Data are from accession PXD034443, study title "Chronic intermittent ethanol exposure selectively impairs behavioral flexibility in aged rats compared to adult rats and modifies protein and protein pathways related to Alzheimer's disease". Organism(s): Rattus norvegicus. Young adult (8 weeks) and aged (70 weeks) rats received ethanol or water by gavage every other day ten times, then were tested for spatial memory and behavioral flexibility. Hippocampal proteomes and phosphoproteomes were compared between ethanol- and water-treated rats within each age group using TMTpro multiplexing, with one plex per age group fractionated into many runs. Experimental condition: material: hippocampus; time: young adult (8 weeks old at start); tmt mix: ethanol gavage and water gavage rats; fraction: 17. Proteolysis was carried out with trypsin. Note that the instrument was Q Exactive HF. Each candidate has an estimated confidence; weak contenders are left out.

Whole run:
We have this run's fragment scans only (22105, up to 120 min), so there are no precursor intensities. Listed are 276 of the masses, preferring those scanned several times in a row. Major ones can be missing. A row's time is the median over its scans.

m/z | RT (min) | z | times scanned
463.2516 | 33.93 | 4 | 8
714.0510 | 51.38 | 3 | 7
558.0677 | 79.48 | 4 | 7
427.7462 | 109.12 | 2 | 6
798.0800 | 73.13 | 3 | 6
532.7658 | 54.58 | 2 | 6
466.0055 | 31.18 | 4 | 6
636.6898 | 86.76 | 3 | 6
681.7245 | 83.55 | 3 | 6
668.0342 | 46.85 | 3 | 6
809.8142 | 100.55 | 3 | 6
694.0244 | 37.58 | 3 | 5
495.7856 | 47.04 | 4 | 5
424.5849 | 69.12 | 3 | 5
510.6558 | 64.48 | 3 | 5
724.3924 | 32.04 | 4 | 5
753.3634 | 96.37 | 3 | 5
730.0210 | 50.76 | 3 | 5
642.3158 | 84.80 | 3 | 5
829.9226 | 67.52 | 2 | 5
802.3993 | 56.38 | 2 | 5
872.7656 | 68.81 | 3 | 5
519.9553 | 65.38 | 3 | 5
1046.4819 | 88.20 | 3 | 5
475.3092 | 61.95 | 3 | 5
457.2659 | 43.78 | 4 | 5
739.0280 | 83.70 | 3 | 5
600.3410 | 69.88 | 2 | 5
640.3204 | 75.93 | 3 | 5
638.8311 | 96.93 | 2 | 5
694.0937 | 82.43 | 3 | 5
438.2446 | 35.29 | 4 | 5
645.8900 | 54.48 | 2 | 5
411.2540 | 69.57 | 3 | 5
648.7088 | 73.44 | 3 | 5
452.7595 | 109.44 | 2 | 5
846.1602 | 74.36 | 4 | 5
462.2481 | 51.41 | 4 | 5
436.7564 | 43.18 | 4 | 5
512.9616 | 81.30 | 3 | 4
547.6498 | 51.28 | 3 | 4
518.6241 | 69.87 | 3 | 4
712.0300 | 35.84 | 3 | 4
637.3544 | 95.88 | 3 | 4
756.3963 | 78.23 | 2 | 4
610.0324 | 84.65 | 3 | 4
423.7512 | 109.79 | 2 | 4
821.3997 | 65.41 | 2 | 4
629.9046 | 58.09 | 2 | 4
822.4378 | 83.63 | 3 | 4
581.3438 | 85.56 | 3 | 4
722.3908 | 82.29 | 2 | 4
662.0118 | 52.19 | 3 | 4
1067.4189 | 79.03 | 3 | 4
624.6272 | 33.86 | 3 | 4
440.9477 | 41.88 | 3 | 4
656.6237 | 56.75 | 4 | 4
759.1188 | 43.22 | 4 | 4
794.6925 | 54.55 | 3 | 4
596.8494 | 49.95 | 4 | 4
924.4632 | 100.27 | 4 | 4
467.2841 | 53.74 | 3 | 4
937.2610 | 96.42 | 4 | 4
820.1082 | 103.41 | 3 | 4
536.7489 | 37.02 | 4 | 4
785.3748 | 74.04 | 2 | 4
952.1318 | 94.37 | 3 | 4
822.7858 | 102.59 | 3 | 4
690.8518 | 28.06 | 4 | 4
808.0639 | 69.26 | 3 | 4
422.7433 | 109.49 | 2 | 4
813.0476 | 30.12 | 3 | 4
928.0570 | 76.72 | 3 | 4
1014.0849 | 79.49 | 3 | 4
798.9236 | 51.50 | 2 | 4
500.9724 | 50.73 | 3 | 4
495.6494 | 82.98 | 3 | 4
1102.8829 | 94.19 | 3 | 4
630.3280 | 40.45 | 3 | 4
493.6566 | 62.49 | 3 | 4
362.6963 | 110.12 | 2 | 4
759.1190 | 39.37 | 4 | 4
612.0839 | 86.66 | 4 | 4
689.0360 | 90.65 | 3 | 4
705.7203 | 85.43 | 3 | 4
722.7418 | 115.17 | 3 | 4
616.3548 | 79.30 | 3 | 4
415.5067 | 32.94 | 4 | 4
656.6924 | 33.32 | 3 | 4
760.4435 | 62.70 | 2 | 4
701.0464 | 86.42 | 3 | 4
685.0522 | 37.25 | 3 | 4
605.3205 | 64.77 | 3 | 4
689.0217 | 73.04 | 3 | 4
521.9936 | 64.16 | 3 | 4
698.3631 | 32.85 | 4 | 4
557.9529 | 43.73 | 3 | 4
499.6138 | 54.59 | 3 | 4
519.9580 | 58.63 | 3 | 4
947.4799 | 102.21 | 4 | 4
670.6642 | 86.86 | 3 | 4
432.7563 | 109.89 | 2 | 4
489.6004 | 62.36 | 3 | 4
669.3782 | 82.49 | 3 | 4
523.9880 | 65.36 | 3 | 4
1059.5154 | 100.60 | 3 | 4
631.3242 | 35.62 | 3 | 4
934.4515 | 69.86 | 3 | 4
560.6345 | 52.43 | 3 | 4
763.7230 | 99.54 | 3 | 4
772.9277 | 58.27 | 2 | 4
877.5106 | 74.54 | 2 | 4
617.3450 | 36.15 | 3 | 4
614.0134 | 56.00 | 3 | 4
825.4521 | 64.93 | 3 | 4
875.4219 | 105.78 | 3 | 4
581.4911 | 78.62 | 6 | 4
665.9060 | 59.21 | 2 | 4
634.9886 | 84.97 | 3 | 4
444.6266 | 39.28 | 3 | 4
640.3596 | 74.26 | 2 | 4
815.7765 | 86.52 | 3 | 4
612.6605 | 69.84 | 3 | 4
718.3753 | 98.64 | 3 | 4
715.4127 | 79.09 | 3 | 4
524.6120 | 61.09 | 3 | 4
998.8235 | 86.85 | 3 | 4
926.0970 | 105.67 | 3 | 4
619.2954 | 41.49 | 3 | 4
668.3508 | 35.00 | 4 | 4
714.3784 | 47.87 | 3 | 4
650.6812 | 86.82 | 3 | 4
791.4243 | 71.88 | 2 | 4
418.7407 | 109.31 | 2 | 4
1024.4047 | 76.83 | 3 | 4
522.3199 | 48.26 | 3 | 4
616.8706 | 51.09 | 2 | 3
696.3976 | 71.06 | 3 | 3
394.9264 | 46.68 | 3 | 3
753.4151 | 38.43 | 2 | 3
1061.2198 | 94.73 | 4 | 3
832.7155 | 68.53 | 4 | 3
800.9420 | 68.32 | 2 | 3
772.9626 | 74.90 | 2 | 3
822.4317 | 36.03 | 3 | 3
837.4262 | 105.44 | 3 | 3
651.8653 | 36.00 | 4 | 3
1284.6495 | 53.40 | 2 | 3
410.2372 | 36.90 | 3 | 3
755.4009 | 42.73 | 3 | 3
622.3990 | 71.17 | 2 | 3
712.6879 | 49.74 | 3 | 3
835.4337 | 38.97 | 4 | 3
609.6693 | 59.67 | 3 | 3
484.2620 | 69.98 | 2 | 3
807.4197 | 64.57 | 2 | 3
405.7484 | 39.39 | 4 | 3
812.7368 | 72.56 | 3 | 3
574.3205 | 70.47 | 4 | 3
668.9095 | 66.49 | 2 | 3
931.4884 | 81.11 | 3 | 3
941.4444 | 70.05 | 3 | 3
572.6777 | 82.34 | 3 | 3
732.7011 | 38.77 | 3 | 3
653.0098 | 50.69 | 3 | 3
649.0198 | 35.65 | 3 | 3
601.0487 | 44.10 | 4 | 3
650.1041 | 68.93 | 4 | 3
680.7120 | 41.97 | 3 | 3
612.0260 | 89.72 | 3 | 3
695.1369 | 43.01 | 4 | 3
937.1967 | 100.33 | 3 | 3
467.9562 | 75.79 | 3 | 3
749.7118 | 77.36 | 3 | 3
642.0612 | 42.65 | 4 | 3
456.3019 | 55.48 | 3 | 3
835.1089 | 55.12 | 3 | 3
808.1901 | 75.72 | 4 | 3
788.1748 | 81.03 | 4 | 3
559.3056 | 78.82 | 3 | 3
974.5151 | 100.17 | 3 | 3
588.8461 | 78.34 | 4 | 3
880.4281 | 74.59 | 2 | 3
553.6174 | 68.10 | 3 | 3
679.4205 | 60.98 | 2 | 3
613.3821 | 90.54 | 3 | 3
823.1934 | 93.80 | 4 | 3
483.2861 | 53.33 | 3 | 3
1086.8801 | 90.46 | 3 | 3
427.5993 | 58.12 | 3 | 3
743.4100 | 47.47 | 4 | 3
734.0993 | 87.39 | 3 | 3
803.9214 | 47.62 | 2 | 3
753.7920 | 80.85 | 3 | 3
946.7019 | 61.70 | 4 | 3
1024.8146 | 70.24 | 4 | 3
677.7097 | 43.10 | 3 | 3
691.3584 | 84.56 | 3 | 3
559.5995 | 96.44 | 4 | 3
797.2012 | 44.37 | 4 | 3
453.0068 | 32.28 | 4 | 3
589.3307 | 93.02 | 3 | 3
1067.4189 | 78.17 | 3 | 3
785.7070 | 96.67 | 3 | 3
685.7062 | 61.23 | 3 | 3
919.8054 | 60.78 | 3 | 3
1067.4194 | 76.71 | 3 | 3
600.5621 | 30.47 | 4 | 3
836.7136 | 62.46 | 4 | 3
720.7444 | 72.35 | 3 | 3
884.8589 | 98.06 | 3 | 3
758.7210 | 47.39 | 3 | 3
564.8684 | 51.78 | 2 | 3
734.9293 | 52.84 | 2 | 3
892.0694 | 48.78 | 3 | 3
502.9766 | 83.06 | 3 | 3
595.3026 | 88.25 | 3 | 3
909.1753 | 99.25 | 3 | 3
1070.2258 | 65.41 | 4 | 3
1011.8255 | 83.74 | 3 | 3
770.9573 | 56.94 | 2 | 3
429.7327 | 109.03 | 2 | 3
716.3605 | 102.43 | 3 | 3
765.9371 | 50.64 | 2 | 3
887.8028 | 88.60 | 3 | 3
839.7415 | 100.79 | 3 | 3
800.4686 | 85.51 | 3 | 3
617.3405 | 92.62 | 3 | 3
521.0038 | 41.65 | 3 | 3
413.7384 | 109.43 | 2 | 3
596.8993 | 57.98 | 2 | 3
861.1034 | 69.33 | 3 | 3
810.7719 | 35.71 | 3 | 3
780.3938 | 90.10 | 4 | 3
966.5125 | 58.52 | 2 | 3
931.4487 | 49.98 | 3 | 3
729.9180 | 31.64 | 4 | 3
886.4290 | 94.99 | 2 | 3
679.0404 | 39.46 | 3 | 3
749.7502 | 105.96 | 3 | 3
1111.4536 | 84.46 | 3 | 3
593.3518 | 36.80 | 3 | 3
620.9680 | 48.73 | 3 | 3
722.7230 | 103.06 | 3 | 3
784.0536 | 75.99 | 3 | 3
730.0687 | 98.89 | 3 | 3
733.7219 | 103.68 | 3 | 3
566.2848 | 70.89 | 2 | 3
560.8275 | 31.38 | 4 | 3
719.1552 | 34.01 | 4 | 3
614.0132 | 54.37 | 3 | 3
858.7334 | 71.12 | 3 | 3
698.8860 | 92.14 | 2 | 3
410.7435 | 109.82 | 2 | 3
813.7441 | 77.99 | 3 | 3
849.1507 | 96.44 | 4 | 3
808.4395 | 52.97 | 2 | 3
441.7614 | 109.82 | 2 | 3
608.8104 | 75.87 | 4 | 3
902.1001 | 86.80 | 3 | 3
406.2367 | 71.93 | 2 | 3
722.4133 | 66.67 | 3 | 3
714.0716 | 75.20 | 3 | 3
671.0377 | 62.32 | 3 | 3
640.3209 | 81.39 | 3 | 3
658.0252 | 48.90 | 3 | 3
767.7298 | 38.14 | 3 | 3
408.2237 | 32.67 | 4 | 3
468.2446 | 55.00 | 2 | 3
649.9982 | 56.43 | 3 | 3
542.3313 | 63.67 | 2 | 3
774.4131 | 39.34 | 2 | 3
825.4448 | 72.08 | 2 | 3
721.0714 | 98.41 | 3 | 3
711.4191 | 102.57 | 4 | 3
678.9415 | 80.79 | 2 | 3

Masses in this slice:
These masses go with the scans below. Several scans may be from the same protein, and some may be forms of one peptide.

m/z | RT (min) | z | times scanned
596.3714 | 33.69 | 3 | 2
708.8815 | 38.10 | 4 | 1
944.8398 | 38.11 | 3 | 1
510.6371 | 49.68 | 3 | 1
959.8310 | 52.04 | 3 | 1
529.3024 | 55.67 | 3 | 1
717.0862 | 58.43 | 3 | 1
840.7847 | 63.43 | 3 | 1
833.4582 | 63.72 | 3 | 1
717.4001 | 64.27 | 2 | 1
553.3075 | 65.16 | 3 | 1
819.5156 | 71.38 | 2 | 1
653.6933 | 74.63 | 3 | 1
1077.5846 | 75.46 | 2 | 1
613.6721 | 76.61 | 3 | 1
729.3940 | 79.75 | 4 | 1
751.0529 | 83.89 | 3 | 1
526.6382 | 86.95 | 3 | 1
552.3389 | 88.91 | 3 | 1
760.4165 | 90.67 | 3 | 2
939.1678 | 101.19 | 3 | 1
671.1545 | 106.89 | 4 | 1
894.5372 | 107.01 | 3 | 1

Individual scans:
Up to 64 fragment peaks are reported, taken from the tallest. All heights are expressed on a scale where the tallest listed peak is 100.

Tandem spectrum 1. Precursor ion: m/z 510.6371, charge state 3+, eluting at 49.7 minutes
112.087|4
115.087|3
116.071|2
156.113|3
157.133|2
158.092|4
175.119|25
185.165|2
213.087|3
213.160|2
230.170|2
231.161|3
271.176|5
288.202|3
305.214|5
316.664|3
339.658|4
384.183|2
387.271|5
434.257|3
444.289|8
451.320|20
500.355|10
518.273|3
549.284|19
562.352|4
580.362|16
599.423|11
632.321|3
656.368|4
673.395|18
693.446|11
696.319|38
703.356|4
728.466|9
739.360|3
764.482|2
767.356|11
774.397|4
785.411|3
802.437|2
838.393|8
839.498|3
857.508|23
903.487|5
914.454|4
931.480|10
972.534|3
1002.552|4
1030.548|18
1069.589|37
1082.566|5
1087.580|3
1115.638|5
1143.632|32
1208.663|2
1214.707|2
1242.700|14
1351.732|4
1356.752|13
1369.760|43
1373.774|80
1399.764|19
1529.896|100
Fragment assignments:
175.12	y1+ +R
288.20	y2+ +L
387.27	y3+ +V
500.36	y4+ +L
599.42	y5+ +V
728.47	y6+ +E
857.51	y7+ +E
972.53	y8+ +D
1069.59	y9+ +P
231.16	b1++ +(+304.21)-R
673.40	b3+ +PD
802.44	b4+ +E
931.48	b5+ +E
1030.55	b6+ +V
1143.63	b7+ +L
1242.70	b8+ +V
158.09	y1-NH3+
271.18	y2-NH3+
839.50	y7-H2O+
656.37	b3-NH3+
785.41	b4-NH3+
914.45	b5-NH3+
903.49	a5+
1002.55	a6+
1115.64	a7+
1214.71	a8+
1529.90	precursor+
112.09	immonium R-NH3
305.21	cleaved tag
Candidate: (+304.21)-RPDEEVLVLR - firm, 99%
Source protein: Eukaryotic translation initiation factor 5B (Eif5b, B2GUV7)
Probable co-eluting peptide: (+304.21)-EDM(+15.99)AALEK(+304.21) [z=3] - y1+ 451.32, b2+ 549.28, y2+ 580.36, y3+ 693.45, b3+ 696.32, y4+ 764.48, b4+ 767.36, b5+ 838.39

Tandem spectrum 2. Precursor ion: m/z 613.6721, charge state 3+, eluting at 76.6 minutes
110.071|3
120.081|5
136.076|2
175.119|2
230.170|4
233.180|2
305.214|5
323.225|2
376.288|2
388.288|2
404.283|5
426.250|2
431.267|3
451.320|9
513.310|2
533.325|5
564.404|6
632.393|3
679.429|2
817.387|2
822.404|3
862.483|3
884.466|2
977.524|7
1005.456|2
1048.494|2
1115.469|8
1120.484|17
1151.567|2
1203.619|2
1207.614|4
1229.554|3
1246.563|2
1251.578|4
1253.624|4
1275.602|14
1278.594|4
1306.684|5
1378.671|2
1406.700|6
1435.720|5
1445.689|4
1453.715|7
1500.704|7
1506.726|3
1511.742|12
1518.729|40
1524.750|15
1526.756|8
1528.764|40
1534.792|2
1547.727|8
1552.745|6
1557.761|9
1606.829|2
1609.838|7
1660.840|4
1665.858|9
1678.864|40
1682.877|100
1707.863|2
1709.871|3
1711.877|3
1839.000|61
Fragment assignments:
451.32	y1+ +K(+304.21)
564.40	y2+ +I
679.43	y3+ +D
977.52	y5+ +FE(+21.98)
1207.61	y7+ +TE
1306.68	y8+ +V
1435.72	y9+ +E
404.28	b1+ +(+304.21)-V
533.33	b2+ +E
632.39	b3+ +V
862.48	b5+ +TE
1275.60	b8+ +FE(+21.98)D
376.29	a1+
1839.00	precursor+
120.08	immonium F
305.21	cleaved tag
Candidate: (+304.21)-VEVTEFEDIK(+304.21), carrying a sodium ion in place of a proton (+21.982 Da) at an undetermined site - tentative, 40%
Source protein: Protein SET (Set, Q63945), if the peptide is right

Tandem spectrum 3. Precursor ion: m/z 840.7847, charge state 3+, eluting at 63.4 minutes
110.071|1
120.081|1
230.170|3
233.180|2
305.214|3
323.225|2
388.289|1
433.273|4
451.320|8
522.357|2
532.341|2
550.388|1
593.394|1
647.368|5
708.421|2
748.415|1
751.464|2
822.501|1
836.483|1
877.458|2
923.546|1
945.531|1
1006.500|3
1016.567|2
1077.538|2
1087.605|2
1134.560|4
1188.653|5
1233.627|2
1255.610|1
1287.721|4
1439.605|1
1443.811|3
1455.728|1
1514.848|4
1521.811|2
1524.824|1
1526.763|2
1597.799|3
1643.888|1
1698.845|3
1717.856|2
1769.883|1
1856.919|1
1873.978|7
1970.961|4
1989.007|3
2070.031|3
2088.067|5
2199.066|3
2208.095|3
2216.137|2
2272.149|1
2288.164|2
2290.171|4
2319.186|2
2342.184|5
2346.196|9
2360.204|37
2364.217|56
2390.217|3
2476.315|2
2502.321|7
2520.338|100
Fragment assignments: -
Candidate: no confident match

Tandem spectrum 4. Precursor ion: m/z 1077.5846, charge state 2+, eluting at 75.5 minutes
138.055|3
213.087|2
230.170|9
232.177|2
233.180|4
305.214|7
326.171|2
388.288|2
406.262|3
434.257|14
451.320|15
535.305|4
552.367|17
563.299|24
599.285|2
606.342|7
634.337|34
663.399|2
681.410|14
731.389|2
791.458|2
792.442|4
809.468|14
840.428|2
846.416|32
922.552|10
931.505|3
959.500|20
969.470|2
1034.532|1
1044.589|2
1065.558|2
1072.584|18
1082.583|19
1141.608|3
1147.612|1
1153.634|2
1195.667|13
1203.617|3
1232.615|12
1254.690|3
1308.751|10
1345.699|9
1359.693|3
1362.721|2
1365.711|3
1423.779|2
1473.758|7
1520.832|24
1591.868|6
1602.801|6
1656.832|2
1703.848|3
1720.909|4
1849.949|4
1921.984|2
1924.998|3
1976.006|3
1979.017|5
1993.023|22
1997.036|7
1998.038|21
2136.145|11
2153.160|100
Fragment assignments:
451.32	y1+ +K(+304.21)
552.37	y2+ +T
681.41	y3+ +E
809.47	y4+ +Q
922.55	y5+ +L
1082.58	y6+ +C(+57.02)
1195.67	y7+ +L
1308.75	y8+ +I
1423.78	y9+ +D
1520.83	y10+ +P
1591.87	y11+ +A
1720.91	y12+ +E
434.26	b1+ +(+304.21)-E
563.30	b2+ +E
634.34	b3+ +A
731.39	b4+ +P
846.42	b5+ +D
959.50	b6+ +I
1072.58	b7+ +L
1232.62	b8+ +C(+57.02)
1345.70	b9+ +L
1473.76	b10+ +Q
1602.80	b11+ +E
1703.85	b12+ +T
663.40	y3-H2O+
791.46	y4-H2O+
792.44	y4-NH3+
1065.56	y6-NH3+
406.26	a1+
535.31	a2+
606.34	a3+
931.51	a6+
1044.59	a7+
213.09	PD internal
326.17	PDI internal
599.29	PDILC(+57.02) internal
305.21	cleaved tag
Candidate: (+304.21)-EEAPDILC(+57.02)LQETK(+304.21) - firm, 99%
Source protein: DNA repair nuclease/redox regulator APEX1 (Apex1, P43138)

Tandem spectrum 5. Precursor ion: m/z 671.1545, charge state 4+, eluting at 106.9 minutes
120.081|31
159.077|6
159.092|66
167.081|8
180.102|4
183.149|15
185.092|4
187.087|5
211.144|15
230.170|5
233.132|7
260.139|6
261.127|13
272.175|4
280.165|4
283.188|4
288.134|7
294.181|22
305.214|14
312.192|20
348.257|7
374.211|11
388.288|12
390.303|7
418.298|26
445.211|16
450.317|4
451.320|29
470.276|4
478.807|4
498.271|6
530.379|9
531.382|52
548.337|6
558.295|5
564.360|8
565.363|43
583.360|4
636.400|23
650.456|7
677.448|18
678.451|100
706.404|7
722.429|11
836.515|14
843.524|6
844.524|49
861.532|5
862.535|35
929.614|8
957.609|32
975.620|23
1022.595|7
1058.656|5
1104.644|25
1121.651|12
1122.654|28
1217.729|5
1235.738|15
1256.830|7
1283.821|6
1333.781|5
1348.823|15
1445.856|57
Fragment assignments:
451.32	y1+ +K(+304.21)
565.36	y2+ +N
283.19	y2++
636.40	y3+ +A
836.52	y5+ +LS
1022.60	y6+ +W
1333.78	y9+ +PLT
418.30	b1+ +(+304.21)-I
531.38	b2+ +I
678.45	b3+ +F
862.54	b5+ +PS
975.62	b6+ +I
1122.65	b7+ +M(+15.99)
1235.74	b8+ +L
1348.82	b9+ +L
548.34	y2-NH3+
706.40	y4-NH3+
844.52	b5-H2O+
957.61	b6-H2O+
1058.66	b7-CH4SO+
1104.64	b7-H2O+
1217.73	b8-H2O+
390.30	a1+
650.46	a3+
159.08	SA internal
167.08	PS-H2O internal
183.15	LP-CO internal
185.09	PS internal
211.14	LP internal
233.13	IM(+15.99)-CO internal
260.14	TW-CO internal
261.13	IM(+15.99) internal
288.13	TW internal
294.18	PLT-H2O internal
312.19	PLT internal
374.21	IM(+15.99)L internal
445.21	PSIM(+15.99) internal
498.27	PLTW internal
558.30	PSIM(+15.99)L internal
120.08	immonium F
159.09	immonium W
305.21	cleaved tag
Candidate: (+304.21)-IIFPSIM(+15.99)LLPLTWLSANK(+304.21) - firm, 99%
Source protein: NADH-ubiquinone oxidoreductase chain 4 (Mt-nd4, P05508)

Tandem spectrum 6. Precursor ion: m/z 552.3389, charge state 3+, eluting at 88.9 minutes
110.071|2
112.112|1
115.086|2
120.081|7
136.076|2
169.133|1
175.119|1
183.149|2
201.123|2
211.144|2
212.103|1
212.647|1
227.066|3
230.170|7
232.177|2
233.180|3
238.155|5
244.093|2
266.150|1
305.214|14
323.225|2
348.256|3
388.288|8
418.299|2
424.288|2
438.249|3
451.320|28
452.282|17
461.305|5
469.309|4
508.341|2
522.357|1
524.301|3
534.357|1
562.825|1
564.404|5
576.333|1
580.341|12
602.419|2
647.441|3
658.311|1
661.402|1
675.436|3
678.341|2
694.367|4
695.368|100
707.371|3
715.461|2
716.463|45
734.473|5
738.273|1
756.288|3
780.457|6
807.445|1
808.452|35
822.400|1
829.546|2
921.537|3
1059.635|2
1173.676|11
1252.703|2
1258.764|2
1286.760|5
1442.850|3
Fragment assignments:
451.32	y1+ +K(+304.21)
564.40	y2+ +I
647.44	y3+ +T(-18.01)
734.47	y4+ +S
452.28	b1+ +(+304.21)-F
580.34	b2+ +Q
695.37	b3+ +D
808.45	b4+ +L
921.54	b5+ +I
716.46	y4-H2O+
829.55	y5-H2O+
678.34	b3-NH3+
780.46	a4+
201.12	IS internal
244.09	QD internal
120.08	immonium F
305.21	cleaved tag
Candidate: (+304.21)-FQDLIST(-18.01)IK(+304.21) - fair, 75% or (+304.21)-FQDLIS(-18.01)TIK(+304.21) - speculative, 15%
Localization is not certain.
Source protein: SLIT-ROBO Rho GTPase activating protein 3 (Srgap3, A0A8I6GHT9)

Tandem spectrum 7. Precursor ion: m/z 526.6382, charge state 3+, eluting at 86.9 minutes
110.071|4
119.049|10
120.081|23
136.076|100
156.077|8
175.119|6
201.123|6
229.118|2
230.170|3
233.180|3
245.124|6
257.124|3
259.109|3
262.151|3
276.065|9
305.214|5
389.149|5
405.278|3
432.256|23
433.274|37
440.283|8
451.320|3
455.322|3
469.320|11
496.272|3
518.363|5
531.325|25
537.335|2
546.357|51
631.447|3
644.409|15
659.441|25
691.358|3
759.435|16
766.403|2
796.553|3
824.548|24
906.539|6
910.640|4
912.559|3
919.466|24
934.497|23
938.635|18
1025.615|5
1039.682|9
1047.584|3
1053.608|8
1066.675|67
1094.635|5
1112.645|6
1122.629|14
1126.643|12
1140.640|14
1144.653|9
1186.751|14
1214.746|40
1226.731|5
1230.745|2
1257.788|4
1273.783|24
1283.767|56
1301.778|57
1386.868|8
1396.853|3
Fragment assignments:
175.12	y1+ +R
262.15	y2+ +S
432.26	y4+ +GI
531.33	y5+ +V
644.41	y6+ +L
759.44	y7+ +D
919.47	y8+ +C(+57.02)
433.27	b1+ +(+304.21)-Q
546.36	b2+ +L
659.44	b3+ +L
934.50	b5+ +C(+57.02)D
1047.58	b6+ +L
245.12	y2-NH3+
405.28	a1+
518.36	a2+
631.45	a3+
389.15	LC(+57.02)D internal
305.21	cleaved tag
Candidate: (+304.21)-QLLC(+57.02)DLVGISR - firm, 99%
Source protein: Alpha-aminoadipic semialdehyde synthase, mitochondrial (Aass, A2VCW9)

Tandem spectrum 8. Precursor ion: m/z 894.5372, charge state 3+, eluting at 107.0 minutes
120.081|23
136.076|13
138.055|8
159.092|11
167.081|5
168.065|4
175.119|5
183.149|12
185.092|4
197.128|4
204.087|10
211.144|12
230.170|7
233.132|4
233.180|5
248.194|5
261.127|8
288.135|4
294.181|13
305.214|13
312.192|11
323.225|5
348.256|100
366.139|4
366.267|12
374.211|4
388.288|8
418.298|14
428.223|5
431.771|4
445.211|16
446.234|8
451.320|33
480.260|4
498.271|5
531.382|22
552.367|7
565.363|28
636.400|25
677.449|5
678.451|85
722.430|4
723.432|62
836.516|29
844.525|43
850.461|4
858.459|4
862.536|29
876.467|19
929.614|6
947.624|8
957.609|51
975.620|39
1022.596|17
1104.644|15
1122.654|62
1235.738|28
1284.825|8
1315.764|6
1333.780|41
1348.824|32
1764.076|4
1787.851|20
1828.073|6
Same neutral mass as scan 5, at another charge and at about the same time. Shared peaks include that scan's b8+, b9+, y1+, y2+, y3+, y5+, y6+ and y9+.
Fragment assignments:
451.32	y1+ +K(+304.21)
565.36	y2+ +N
636.40	y3+ +A
723.43	y4+ +S
836.52	y5+ +L
1022.60	y6+ +W
1333.78	y9+ +PLT
418.30	b1+ +(+304.21)-I
531.38	b2+ +I
678.45	b3+ +F
862.54	b5+ +PS
975.62	b6+ +I
1122.65	b7+ +M(+15.99)
1235.74	b8+ +L
1348.82	b9+ +L
1315.76	y9-H2O+
844.53	b5-H2O+
957.61	b6-H2O+
1104.64	b7-H2O+
1284.83	b9-CH4SO+
1828.07	b13-H2O+
947.62	a6+
167.08	PS-H2O internal
183.15	LP-CO internal
185.09	PS internal
211.14	LP internal
233.13	IM(+15.99)-CO internal
261.13	IM(+15.99) internal
288.14	TW internal
294.18	PLT-H2O internal
312.19	PLT internal
374.21	IM(+15.99)L internal
445.21	PSIM(+15.99) internal
498.27	PLTW internal
120.08	immonium F
159.09	immonium W
305.21	cleaved tag
Candidate: (+304.21)-IIFPSIM(+15.99)LLPLTWLSANK(+304.21) - firm, 99%
Source protein: NADH-ubiquinone oxidoreductase chain 4 (Mt-nd4, P05508)

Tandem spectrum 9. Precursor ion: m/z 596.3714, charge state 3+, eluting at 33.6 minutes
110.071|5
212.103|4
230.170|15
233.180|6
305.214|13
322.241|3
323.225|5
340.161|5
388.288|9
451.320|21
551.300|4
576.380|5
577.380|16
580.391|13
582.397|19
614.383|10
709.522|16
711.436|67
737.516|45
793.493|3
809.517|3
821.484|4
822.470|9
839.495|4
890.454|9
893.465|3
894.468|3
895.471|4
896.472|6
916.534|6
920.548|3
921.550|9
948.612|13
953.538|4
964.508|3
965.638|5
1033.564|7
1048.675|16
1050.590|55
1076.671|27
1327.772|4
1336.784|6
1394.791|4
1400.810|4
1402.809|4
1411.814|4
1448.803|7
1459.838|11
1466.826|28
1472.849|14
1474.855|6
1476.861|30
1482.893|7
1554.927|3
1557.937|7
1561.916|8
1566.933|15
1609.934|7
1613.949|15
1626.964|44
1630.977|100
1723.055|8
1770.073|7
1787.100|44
Fragment assignments:
451.32	y1+ +K(+304.21)
614.38	y2+ +Y
711.44	y3+ +P
839.50	y4+ +Q
953.54	y5+ +N
1050.59	y6+ +P
737.52	b1+ +(+304.21)-K(+304.21)
948.61	b3+ +PN
1076.67	b4+ +Q
1336.78	b6+ +PY
821.48	y4-H2O+
822.47	y4-NH3+
1033.56	y6-NH3+
709.52	a1+
1048.68	a4+
1787.10	precursor+
340.16	PNQ internal
305.21	cleaved tag
Candidate: (+304.21)-K(+304.21)PNQPYK(+304.21) - firm, 99%
Source protein: Long-chain-fatty-acid--CoA ligase 5 (Acsl5, O88813)

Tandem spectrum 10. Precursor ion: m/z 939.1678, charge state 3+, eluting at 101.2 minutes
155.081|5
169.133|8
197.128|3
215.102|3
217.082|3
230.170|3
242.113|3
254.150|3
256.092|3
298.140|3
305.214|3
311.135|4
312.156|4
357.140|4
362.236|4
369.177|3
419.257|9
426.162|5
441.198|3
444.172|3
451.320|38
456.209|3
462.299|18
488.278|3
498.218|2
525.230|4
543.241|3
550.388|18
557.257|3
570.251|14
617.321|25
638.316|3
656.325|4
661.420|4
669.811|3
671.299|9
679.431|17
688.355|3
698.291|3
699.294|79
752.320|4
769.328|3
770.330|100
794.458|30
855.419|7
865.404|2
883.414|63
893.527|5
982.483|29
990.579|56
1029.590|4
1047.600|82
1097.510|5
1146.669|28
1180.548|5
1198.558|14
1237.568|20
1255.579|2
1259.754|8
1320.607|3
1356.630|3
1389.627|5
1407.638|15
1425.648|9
Fragment assignments:
451.32	y1+ +K(+304.21)
550.39	y2+ +V
679.43	y3+ +E
794.46	y4+ +D
893.53	y5+ +V
990.58	y6+ +P
1047.60	y7+ +G
1146.67	y8+ +V
1259.75	y9+ +L
362.24	b1+ +(+304.21)-G
419.26	b2+ +G
570.25	b3+ +C(+47.98)
699.29	b4+ +E
770.33	b5+ +A
883.41	b6+ +I
982.48	b7+ +V
1097.51	b8+ +D
1198.56	b9+ +T
1255.58	b10+ +G
1356.63	b11+ +T
661.42	y3-H2O+
1029.59	y7-H2O+
752.32	b5-H2O+
865.40	b6-H2O+
1180.55	b9-H2O+
1237.57	b10-H2O+
1425.65	b12-H2O+
671.30	a4+
855.42	a6+
155.08	GP internal
169.13	PV-CO internal
197.13	PV internal
215.10	VD internal
217.08	DT internal
254.15	VGP internal
312.16	PVD internal
369.18	GPVD internal
441.20	PVDE internal
305.21	cleaved tag
Candidate: (+304.21)-GGC(+47.98)EAIVDTGTSLLVGPVDEVK(+304.21) - good, 90%
Source protein: Cathepsin D (Ctsd, P24268)

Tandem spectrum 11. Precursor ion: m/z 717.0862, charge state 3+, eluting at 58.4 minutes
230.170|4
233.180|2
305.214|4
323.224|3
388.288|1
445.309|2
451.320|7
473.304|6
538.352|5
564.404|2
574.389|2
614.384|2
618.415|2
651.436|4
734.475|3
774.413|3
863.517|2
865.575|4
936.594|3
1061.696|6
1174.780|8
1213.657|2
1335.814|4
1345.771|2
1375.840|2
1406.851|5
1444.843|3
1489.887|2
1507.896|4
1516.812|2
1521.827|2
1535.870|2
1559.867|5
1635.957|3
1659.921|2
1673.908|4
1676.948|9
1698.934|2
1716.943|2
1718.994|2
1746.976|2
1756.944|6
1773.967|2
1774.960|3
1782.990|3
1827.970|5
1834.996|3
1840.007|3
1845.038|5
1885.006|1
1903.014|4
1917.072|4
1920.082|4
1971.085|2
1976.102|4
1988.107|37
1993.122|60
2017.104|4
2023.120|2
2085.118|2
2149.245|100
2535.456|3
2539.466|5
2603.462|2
Fragment assignments:
451.32	y1+ +K(+304.21)
614.38	y2+ +Y
774.41	y3+ +C(+57.02)
1213.66	y8+
1676.95	y12+
473.30	b2+ +(+304.21)-PA
936.59	b6+
1375.84	b11+
1535.87	b12+ +C(+57.02)
1698.93	b13+ +Y
1659.92	y12-NH3+
445.31	a2+
2149.25	precursor+
305.21	cleaved tag
Candidate: (+304.21)-PAPPLRPSAALC(+57.02)YK(+304.21) - fair, 70%
Source protein: Rho guanine nucleotide exchange factor 7 (Arhgef7, O55043), if the peptide is right

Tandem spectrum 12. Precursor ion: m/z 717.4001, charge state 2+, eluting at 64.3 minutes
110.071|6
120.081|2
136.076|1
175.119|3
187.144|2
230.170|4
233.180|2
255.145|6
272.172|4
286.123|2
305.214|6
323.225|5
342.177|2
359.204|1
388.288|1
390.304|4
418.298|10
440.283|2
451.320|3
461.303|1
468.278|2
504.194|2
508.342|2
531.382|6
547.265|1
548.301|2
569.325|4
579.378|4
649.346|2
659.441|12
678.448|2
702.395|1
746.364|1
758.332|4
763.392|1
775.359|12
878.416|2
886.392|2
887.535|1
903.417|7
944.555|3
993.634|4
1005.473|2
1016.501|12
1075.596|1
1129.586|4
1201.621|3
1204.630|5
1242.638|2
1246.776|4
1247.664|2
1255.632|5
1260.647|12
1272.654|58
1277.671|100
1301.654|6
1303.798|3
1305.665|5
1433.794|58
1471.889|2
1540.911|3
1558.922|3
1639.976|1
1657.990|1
Fragment assignments:
175.12	y1+ +R
272.17	y2+ +P
359.20	y3+ +S
547.27	y5+ +GM
775.36	y7+ +PM
903.42	y8+ +Q
1016.50	y9+ +I
418.30	b1+ +(+304.21)-L
531.38	b2+ +I
659.44	b3+ +Q
887.54	b5+ +PM
944.56	b6+ +G
1075.60	b7+ +M
255.15	y2-NH3+
342.18	y3-NH3+
758.33	y7-NH3+
886.39	y8-NH3+
390.30	a1+
1433.79	precursor+
286.12	PMG internal
504.19	PMGMS internal
305.21	cleaved tag
Candidate: (+304.21)-LIQPMGMSPR - firm, 99%
Source protein: Chaperone Ric-8A (Ric8a, Q80ZG1)

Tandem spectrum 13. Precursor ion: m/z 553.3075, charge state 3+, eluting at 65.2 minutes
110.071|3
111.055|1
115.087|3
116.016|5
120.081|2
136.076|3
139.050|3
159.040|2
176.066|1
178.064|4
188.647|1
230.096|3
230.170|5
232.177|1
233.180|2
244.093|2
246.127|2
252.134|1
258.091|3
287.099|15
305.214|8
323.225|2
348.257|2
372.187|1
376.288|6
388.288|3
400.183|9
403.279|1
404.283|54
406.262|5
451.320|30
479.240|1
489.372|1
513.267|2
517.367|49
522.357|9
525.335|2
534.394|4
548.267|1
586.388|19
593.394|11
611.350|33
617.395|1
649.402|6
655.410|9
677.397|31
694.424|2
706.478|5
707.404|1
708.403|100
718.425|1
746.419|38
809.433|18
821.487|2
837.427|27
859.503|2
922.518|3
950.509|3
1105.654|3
Fragment assignments:
451.32	y1+ +K(+304.21)
611.35	y2+ +C(+57.02)
708.40	y3+ +P
821.49	y4+ +L
404.28	b1+ +(+304.21)-V
517.37	b2+ +L
677.40	b3+ +C(+57.02)
837.43	b4+ +C(+57.02)
950.51	b5+ +L
376.29	a1+
489.37	a2+
649.40	a3+
809.43	a4+
922.52	a5+
230.10	PC(+57.02)-CO internal
258.09	PC(+57.02) internal
305.21	cleaved tag
Candidate: (+304.21)-VLC(+57.02)C(+57.02)LPC(+57.02)K(+304.21) - firm, 99%
Source protein: RCG37902 (Lrrc8b, A6K5Q4)

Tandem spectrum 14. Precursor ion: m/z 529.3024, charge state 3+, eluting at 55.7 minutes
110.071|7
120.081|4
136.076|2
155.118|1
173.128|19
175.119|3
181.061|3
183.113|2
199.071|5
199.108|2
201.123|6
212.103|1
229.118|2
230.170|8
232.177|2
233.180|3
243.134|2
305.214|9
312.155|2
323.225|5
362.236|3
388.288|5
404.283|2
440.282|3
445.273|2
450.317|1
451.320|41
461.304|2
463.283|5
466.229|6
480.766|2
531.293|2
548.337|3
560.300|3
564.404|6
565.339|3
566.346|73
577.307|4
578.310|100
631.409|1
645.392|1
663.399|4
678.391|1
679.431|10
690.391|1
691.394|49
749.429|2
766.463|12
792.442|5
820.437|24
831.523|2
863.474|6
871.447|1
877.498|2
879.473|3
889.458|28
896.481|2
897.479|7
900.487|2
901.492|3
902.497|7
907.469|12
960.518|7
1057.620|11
Fragment assignments:
451.32	y1+ +K(+304.21)
566.35	y2+ +D
679.43	y3+ +L
766.46	y4+ +S
362.24	b1+ +(+304.21)-G
463.28	b2+ +T
578.31	b3+ +D
691.39	b4+ +L
820.44	b5+ +E
907.47	b6+ +S
548.34	y2-H2O+
749.43	y4-NH3+
877.50	y5-H2O+
445.27	b2-H2O+
560.30	b3-H2O+
889.46	b6-H2O+
663.40	a4+
792.44	a5+
879.47	a6+
173.13	SL-CO internal
183.11	SL-H2O internal
201.12	SL internal
229.12	DL internal
243.13	LE internal
305.21	cleaved tag
Candidate: (+304.21)-GTDLESLDK(+304.21) - firm, 99%
Source protein: ATP-dependent zinc metalloprotease YME1L1 (Yme1l1, Q925S8)

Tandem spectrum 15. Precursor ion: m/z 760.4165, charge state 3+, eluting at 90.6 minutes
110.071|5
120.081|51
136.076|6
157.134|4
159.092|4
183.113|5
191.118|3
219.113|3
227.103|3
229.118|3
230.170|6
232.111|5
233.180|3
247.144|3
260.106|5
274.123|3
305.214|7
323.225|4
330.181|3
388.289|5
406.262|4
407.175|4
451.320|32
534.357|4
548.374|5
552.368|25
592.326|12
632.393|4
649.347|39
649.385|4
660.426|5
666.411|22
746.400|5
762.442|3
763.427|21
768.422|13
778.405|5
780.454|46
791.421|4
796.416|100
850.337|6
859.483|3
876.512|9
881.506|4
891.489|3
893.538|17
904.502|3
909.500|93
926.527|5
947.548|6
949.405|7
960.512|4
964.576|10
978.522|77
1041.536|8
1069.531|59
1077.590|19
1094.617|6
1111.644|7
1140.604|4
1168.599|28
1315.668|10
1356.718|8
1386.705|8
Fragment assignments:
451.32	y1+ +K(+304.21)
552.37	y2+ +T
666.41	y3+ +N
780.45	y4+ +N
893.54	y5+ +I
964.58	y6+ +A
1111.64	y7+ +F
406.26	b1+ +(+304.21)-T
592.33	b3+ +GE
649.35	b4+ +G
796.42	b5+ +F
909.50	b6+ +L
1069.53	b7+ +C(+57.02)
1168.60	b8+ +V
1315.67	b9+ +F
1386.71	b10+ +A
534.36	y2-H2O+
649.39	y3-NH3+
762.44	y4-H2O+
763.43	y4-NH3+
876.51	y5-NH3+
947.55	y6-NH3+
1094.62	y7-NH3+
778.41	b5-H2O+
891.49	b6-H2O+
768.42	a5+
881.51	a6+
1041.54	a7+
1140.60	a8+
191.12	FA-CO internal
219.11	FA internal
232.11	C(+57.02)V-CO internal
247.14	VF internal
260.11	C(+57.02)V internal
274.12	LC(+57.02) internal
407.18	C(+57.02)VF internal
120.08	immonium F
305.21	cleaved tag
Candidate: (+304.21)-TGEGFLC(+57.02)VFAINNTK(+304.21) - firm, 99%
Source protein: GTPase KRas (Kras, P08644) (or a close relative)

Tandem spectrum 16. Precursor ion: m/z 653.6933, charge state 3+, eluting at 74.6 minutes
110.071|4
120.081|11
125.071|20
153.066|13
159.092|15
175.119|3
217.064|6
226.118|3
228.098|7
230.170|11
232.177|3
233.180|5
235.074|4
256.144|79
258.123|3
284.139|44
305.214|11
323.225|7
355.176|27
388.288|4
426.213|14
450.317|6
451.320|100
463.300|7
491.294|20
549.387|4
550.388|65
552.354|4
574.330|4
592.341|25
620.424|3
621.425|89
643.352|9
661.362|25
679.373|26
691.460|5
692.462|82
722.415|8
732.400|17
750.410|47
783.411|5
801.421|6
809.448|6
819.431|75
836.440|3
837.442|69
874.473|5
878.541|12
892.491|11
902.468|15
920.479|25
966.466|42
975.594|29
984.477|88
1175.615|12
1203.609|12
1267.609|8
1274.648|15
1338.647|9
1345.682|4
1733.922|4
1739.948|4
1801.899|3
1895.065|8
Fragment assignments:
451.32	y1+ +K(+304.21)
550.39	y2+ +V
621.43	y3+ +A
692.46	y4+ +A
878.54	y5+ +W
975.59	y6+ +P
491.29	b1+ +(+304.21)-W
592.34	b2+ +T
679.37	b3+ +S
750.41	b4+ +A
837.44	b5+ +S
984.48	b6+ +M(+15.99)
1267.61	b8+ +PW
1338.65	b9+ +A
574.33	b2-H2O+
661.36	b3-H2O+
732.40	b4-H2O+
819.43	b5-H2O+
920.48	b6-CH4SO+
966.47	b6-H2O+
1203.61	b8-CH4SO+
1274.65	b9-CH4SO+
1345.68	b10-CH4SO+
463.30	a1+
722.42	a4+
809.45	a5+
217.06	SM(+15.99)-H2O internal
235.07	SM(+15.99) internal
256.14	PW-CO internal
258.12	WA internal
284.14	PW internal
355.18	PWA internal
426.21	PWAA internal
159.09	immonium W
305.21	cleaved tag
Candidate: (+304.21)-WTSASM(+15.99)PWAAVK(+304.21) - firm, 99%
Source protein: Isoaspartyl peptidase/L-asparaginase (Asrgl1, Q8VI04)

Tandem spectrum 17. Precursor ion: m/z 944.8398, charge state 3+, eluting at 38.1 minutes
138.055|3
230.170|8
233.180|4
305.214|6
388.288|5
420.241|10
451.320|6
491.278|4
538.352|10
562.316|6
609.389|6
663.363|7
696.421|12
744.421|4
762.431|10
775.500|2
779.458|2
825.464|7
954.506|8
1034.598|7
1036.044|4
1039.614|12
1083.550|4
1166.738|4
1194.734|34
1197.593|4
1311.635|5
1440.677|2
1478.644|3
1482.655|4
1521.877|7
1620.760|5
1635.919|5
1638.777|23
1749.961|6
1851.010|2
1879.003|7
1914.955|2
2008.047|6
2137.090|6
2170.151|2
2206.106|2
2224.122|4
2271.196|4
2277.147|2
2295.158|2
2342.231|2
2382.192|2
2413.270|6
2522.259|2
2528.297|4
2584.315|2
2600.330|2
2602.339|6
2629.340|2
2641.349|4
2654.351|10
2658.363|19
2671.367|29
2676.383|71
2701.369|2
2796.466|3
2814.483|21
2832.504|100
Fragment assignments:
451.32	y1+ +K(+304.21)
538.35	y2+ +S
609.39	y3+ +A
696.42	y4+ +S
825.46	y5+ +E
954.51	y6+ +E
1083.55	y7+ +E
1197.59	y8+ +N
1311.64	y9+ +N
1440.68	y10+ +E
1638.78	y12+ +PT
1036.04	y13++ +K(+304.21)
2170.15	y14+ +V
2271.20	y15+ +T
2342.23	y16+ +A
2413.27	y17+ +A
420.24	b1+ +(+304.21)-D
491.28	b2+ +A
562.32	b3+ +A
663.36	b4+ +T
762.43	b5+ +V
1194.73	b6+ +K(+304.21)
1521.88	b9+ +PTE
1635.92	b10+ +N
1749.96	b11+ +N
1879.00	b12+ +E
2008.05	b13+ +E
2137.09	b14+ +E
2224.12	b15+ +S
2295.16	b16+ +A
2382.19	b17+ +S
1620.76	y12-H2O+
744.42	b5-H2O+
2206.11	b15-H2O+
2277.15	b16-H2O+
1166.74	a6+
1851.01	a12+
2832.50	precursor+
305.21	cleaved tag
Candidate: (+304.21)-DAATVK(+304.21)PTENNEEESASK(+304.21) - firm, 99%
Source protein: Eukaryotic translation initiation factor 5B (Eif5b, B2GUV7)

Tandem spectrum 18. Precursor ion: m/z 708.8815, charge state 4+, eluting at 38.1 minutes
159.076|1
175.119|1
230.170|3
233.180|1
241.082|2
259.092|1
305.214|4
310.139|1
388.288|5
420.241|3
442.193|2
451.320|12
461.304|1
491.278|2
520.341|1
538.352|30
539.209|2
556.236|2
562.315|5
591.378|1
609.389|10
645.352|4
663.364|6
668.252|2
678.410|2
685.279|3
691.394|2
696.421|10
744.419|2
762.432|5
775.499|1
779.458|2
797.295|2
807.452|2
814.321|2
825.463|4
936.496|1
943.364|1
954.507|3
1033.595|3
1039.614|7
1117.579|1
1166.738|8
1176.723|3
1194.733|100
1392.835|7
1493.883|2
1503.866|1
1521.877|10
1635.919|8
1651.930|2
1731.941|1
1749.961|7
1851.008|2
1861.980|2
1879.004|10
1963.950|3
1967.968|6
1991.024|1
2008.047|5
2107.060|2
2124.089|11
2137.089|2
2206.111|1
The same neutral mass as scan 17, in a different charge state and at about the same time. Shared peaks include scan 17's b13+, b14+, y1+, y2+, y3+, y4+, y5+ and y6+.
Fragment assignments:
451.32	y1+ +K(+304.21)
538.35	y2+ +S
609.39	y3+ +A
696.42	y4+ +S
825.46	y5+ +E
954.51	y6+ +E
420.24	b1+ +(+304.21)-D
491.28	b2+ +A
562.32	b3+ +A
663.36	b4+ +T
762.43	b5+ +V
1194.73	b6+ +K(+304.21)
1392.84	b8+ +PT
1521.88	b9+ +E
1635.92	b10+ +N
1749.96	b11+ +N
1879.00	b12+ +E
2008.05	b13+ +E
2137.09	b14+ +E
520.34	y2-H2O+
591.38	y3-H2O+
678.41	y4-H2O+
807.45	y5-H2O+
936.50	y6-H2O+
645.35	b4-H2O+
744.42	b5-H2O+
1176.72	b6-H2O+
1503.87	b9-H2O+
1731.94	b11-H2O+
1861.98	b12-NH3+
1991.02	b13-NH3+
2206.11	b15-H2O+
1166.74	a6+
1493.88	a9+
1851.01	a12+
159.08	SA internal
241.08	EE-H2O internal
259.09	EE internal
442.19	PTEN internal
556.24	PTENN internal
685.28	PTENNE internal
305.21	cleaved tag
Candidate: (+304.21)-DAATVK(+304.21)PTENNEEESASK(+304.21) - firm, 99%
Source protein: Eukaryotic translation initiation factor 5B (Eif5b, B2GUV7)

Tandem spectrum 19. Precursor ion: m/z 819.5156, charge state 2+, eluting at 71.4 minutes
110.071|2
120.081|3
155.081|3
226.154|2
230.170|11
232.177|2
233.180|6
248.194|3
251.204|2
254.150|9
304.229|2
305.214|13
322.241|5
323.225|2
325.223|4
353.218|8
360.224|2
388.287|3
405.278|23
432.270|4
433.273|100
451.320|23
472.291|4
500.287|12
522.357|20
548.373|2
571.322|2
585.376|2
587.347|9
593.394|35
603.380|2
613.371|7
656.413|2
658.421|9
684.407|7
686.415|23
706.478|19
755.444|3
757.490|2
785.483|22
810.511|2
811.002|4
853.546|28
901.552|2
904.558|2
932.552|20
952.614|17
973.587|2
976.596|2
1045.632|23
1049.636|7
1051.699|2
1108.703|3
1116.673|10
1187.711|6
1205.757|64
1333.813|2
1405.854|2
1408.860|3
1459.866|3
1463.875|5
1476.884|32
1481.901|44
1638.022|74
Fragment assignments:
451.32	y1+ +K(+304.21)
522.36	y2+ +A
593.39	y3+ +A
706.48	y4+ +I
853.55	y5+ +F
952.61	y6+ +V
1108.70	y8+ +GV
1205.76	y9+ +P
603.38	y9++
433.27	b1+ +(+304.21)-Q
587.35	b3+ +PG
686.42	b4+ +V
785.48	b5+ +V
932.55	b6+ +F
1045.63	b7+ +I
1116.67	b8+ +A
1187.71	b9+ +A
405.28	a1+
658.42	a4+
757.49	a5+
904.56	a6+
810.51	precursor-H2O++
811.00	precursor-NH3++
1638.02	precursor+
155.08	PG internal
254.15	PGV internal
353.22	PGVV internal
500.29	PGVVF internal
613.37	PGVVFI internal
120.08	immonium F
305.21	cleaved tag
Candidate: (+304.21)-QPGVVFIAAK(+304.21) - firm, 99%
Source protein: Cathepsin D (Ctsd, P24268)

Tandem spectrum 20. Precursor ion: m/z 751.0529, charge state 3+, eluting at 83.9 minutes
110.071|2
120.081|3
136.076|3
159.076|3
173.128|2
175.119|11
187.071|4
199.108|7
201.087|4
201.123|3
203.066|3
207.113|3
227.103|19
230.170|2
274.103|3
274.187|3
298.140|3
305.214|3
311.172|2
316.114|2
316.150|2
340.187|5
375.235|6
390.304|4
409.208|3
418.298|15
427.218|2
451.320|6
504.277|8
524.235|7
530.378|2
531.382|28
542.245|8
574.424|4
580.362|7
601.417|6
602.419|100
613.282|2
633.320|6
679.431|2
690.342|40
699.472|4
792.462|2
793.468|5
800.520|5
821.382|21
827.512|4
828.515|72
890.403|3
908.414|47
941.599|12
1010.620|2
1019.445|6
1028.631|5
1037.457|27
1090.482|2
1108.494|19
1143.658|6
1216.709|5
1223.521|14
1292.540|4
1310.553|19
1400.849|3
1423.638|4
Fragment assignments:
175.12	y1+ +R
274.19	y2+ +V
375.24	y3+ +T
504.28	y4+ +E
633.32	y5+ +E
690.34	y6+ +G
821.38	y7+ +M
908.41	y8+ +S
1037.46	y9+ +E
1108.49	y10+ +A
1223.52	y11+ +D
1310.55	y12+ +S
1423.64	y13+ +L
418.30	b1+ +(+304.21)-L
531.38	b2+ +L
602.42	b3+ +A
699.47	b4+ +P
828.52	b5+ +E
941.60	b6+ +L
1028.63	b7+ +S
1143.66	b8+ +D
890.40	y8-H2O+
1019.45	y9-H2O+
1090.48	y10-H2O+
1292.54	y12-H2O+
1010.62	b7-H2O+
390.30	a1+
574.42	a3+
800.52	a5+
159.08	DA-CO internal
173.13	LS-CO internal
187.07	DA internal
199.11	PE-CO internal
201.09	AE internal
201.12	LS internal
203.07	SD internal
227.10	PE internal
274.10	SDA internal
298.14	APE internal
316.11	DAE internal
316.15	LSD internal
340.19	PEL internal
427.22	PELS internal
542.25	PELSD internal
613.28	PELSDA internal
305.21	cleaved tag
Candidate: (+304.21)-LLAPELSDAESMGEETVR - firm, 99%
Source protein: PIH1 domain-containing protein 1 (Pih1d1, Q4V7F5)

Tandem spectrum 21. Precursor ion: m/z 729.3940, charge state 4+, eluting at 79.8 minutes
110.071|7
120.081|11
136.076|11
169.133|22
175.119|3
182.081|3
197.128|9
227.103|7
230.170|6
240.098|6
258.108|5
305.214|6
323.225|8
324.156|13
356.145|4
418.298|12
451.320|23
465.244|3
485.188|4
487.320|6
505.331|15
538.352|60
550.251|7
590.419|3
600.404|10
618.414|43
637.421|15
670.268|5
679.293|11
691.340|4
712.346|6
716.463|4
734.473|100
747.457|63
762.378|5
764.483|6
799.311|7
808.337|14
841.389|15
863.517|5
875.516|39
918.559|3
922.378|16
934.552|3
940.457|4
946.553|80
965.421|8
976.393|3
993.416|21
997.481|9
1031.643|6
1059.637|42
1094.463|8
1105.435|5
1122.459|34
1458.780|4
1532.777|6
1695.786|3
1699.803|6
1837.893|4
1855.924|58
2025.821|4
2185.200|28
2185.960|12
Fragment assignments:
451.32	y1+ +K(+304.21)
538.35	y2+ +S
637.42	y3+ +V
734.47	y4+ +P
863.52	y5+ +E
934.55	y6+ +A
1532.78	y11+
1855.92	y14+ +PPE
418.30	b1+ +(+304.21)-L
505.33	b2+ +S
618.41	b3+ +L
747.46	b4+ +E
875.52	b5+ +Q
946.55	b6+ +A
1059.64	b7+ +L
716.46	y4-H2O+
487.32	b2-H2O+
600.40	b3-H2O+
590.42	a3+
918.56	a6+
1031.64	a7+
169.13	PV-CO internal
197.13	PV internal
227.10	PE internal
240.10	EQ-H2O internal
258.11	EQ internal
324.16	PPE internal
356.15	EPE internal
485.19	EPEE internal
550.25	PPEPE internal
670.27	PEEENA internal
679.29	PPEPEE internal
305.21	cleaved tag
Candidate: (+304.21)-LSLEQALPPEPEEENAEPVSK(+304.21) - firm, 99%
Source protein: FAS-associated factor 1 (Faf1, A6JYZ8)

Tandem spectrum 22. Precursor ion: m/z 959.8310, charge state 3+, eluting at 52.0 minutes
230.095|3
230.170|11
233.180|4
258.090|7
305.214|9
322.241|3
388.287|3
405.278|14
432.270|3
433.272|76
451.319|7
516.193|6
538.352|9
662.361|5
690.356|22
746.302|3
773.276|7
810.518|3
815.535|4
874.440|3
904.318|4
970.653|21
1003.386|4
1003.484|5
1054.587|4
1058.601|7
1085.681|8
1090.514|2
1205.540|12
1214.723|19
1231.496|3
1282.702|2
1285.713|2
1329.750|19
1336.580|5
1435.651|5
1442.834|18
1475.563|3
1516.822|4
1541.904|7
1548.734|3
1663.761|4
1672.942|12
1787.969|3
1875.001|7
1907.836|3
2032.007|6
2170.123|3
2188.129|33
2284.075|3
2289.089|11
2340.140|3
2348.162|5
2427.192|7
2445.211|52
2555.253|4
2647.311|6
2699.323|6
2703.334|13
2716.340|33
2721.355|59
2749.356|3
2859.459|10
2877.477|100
Fragment assignments:
451.32	y1+ +K(+304.21)
538.35	y2+ +S
970.65	y3+ +K(+304.21)
1085.68	y4+ +D
1214.72	y5+ +E
1329.75	y6+ +D
1442.83	y7+ +I
1541.90	y8+ +V
1672.94	y9+ +M
1787.97	y10+ +D
1875.00	y11+ +S
2188.13	y14+ +PSE
2348.16	y15+ +C(+57.02)
2445.21	y16+ +P
433.27	b1+ +(+304.21)-Q
690.36	b3+ +PC(+57.02)
874.44	b5+ +PS
1003.48	b6+ +E
1090.51	b7+ +S
1205.54	b8+ +D
1336.58	b9+ +M
1435.65	b10+ +V
1548.73	b11+ +I
1663.76	b12+ +D
1907.84	b14+ +ED
2340.14	b15+ +K(+304.21)
2170.12	y14-H2O+
405.28	a1+
662.36	a3+
2877.48	precursor+
230.10	PC(+57.02)-CO internal
258.09	PC(+57.02) internal
516.19	PSESD internal
305.21	cleaved tag
Candidate: (+304.21)-QPC(+57.02)PSESDMVIDEDK(+304.21)SK(+304.21) - firm, 99%
Source protein: PC4 and SFRS1-interacting protein (Psip1, Q812D1)

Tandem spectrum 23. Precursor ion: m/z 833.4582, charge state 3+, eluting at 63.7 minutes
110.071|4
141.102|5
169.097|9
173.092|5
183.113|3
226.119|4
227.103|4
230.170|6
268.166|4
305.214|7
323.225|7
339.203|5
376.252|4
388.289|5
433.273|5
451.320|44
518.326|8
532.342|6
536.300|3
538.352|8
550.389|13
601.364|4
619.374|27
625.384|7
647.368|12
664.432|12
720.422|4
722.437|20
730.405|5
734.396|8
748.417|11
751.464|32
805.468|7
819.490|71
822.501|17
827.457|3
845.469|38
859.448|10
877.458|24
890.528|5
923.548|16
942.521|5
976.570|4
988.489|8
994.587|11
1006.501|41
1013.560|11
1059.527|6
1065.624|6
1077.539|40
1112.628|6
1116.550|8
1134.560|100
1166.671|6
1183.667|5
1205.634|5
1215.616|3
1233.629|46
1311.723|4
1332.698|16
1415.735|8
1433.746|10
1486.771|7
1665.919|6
Fragment assignments:
451.32	y1+ +K(+304.21)
550.39	y2+ +V
664.43	y3+ +N
751.46	y4+ +S
822.50	y5+ +A
923.55	y6+ +T
994.59	y7+ +A
1065.62	y8+ +A
1166.67	y9+ +T
433.27	b1+ +(+304.21)-Q
532.34	b2+ +V
647.37	b3+ +D
748.42	b4+ +T
877.46	b5+ +E
1006.50	b6+ +E
1077.54	b7+ +A
1134.56	b8+ +G
1233.63	b9+ +V
1332.70	b10+ +V
1433.75	b11+ +T
805.47	y5-NH3+
976.57	y7-H2O+
730.41	b4-H2O+
859.45	b5-H2O+
988.49	b6-H2O+
1059.53	b7-H2O+
1116.55	b8-H2O+
1215.62	b9-H2O+
1415.74	b11-H2O+
1486.77	b12-H2O+
619.37	a3+
720.42	a4+
1205.63	a9+
827.46	precursor-H2O+++
173.09	TA internal
305.21	cleaved tag
Candidate: (+304.21)-QVDTEEAGVVTAATASNVK(+304.21) - firm, 99%
Source protein: PC4 and SFRS1-interacting protein (Psip1, Q812D1)

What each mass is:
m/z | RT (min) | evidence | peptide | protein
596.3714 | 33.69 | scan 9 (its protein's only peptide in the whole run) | (+304.21)-K(+304.21)PNQPYK(+304.21) | Acsl5 (rests on one peptide)
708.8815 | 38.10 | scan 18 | (+304.21)-DAATVK(+304.21)PTENNEEESASK(+304.21) | Eif5b
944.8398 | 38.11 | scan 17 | (+304.21)-DAATVK(+304.21)PTENNEEESASK(+304.21) | Eif5b
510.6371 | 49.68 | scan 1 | (+304.21)-RPDEEVLVLR | Eif5b
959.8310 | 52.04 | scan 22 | (+304.21)-QPC(+57.02)PSESDMVIDEDK(+304.21)SK(+304.21) | Psip1
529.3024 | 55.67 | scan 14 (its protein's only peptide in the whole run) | (+304.21)-GTDLESLDK(+304.21) | Yme1l1 (rests on one peptide)
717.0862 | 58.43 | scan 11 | (+304.21)-PAPPLRPSAALC(+57.02)YK(+304.21) (uncertain) | Arhgef7, if the peptide is right
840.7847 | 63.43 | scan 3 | unlabelled | -
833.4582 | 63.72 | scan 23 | (+304.21)-QVDTEEAGVVTAATASNVK(+304.21) | Psip1
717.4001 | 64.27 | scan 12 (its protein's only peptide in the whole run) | (+304.21)-LIQPMGMSPR | Ric8a (rests on one peptide)
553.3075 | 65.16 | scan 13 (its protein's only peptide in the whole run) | (+304.21)-VLC(+57.02)C(+57.02)LPC(+57.02)K(+304.21) | Lrrc8b (rests on one peptide)
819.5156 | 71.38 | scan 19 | (+304.21)-QPGVVFIAAK(+304.21) | Ctsd
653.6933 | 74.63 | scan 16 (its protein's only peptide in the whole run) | (+304.21)-WTSASM(+15.99)PWAAVK(+304.21) | Asrgl1 (rests on one peptide)
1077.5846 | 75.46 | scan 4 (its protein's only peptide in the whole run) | (+304.21)-EEAPDILC(+57.02)LQETK(+304.21) | Apex1 (rests on one peptide)
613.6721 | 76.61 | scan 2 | (+304.21)-VEVTEFEDIK(+304.21) with a sodium ion in place of a proton (+21.982 Da) (unlocalised) (only a guess) | Set, if the peptide is right
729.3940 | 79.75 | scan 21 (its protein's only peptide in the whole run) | (+304.21)-LSLEQALPPEPEEENAEPVSK(+304.21) | Faf1 (rests on one peptide)
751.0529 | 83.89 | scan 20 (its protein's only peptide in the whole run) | (+304.21)-LLAPELSDAESMGEETVR | Pih1d1 (rests on one peptide)
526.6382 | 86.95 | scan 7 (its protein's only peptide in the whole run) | (+304.21)-QLLC(+57.02)DLVGISR | Aass (rests on one peptide)
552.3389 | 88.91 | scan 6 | (+304.21)-FQDLIST(-18.01)IK(+304.21) (site uncertain) | Srgap3
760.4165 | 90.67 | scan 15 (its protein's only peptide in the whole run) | (+304.21)-TGEGFLC(+57.02)VFAINNTK(+304.21) | Kras (or a close relative) (rests on one peptide)
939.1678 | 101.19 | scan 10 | (+304.21)-GGC(+47.98)EAIVDTGTSLLVGPVDEVK(+304.21) | Ctsd
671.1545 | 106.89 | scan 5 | (+304.21)-IIFPSIM(+15.99)LLPLTWLSANK(+304.21) | Mt-nd4
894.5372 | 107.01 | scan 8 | (+304.21)-IIFPSIM(+15.99)LLPLTWLSANK(+304.21) | Mt-nd4

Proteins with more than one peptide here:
- Scans 1, 17 and 18: 2 peptides of Eukaryotic translation initiation factor 5B (Eif5b, B2GUV7). These scans cover residues 77-94 and 276-285 of its 1216 residues.
- Scans 10 and 19: 2 peptides of Cathepsin D (Ctsd, P24268). These scans cover residues 180-189 and 283-304 of its 407 residues.
- Scans 22 and 23: 2 peptides of PC4 and SFRS1-interacting protein (Psip1, Q812D1). These scans cover residues 156-174 and 201-217 of its 528 residues.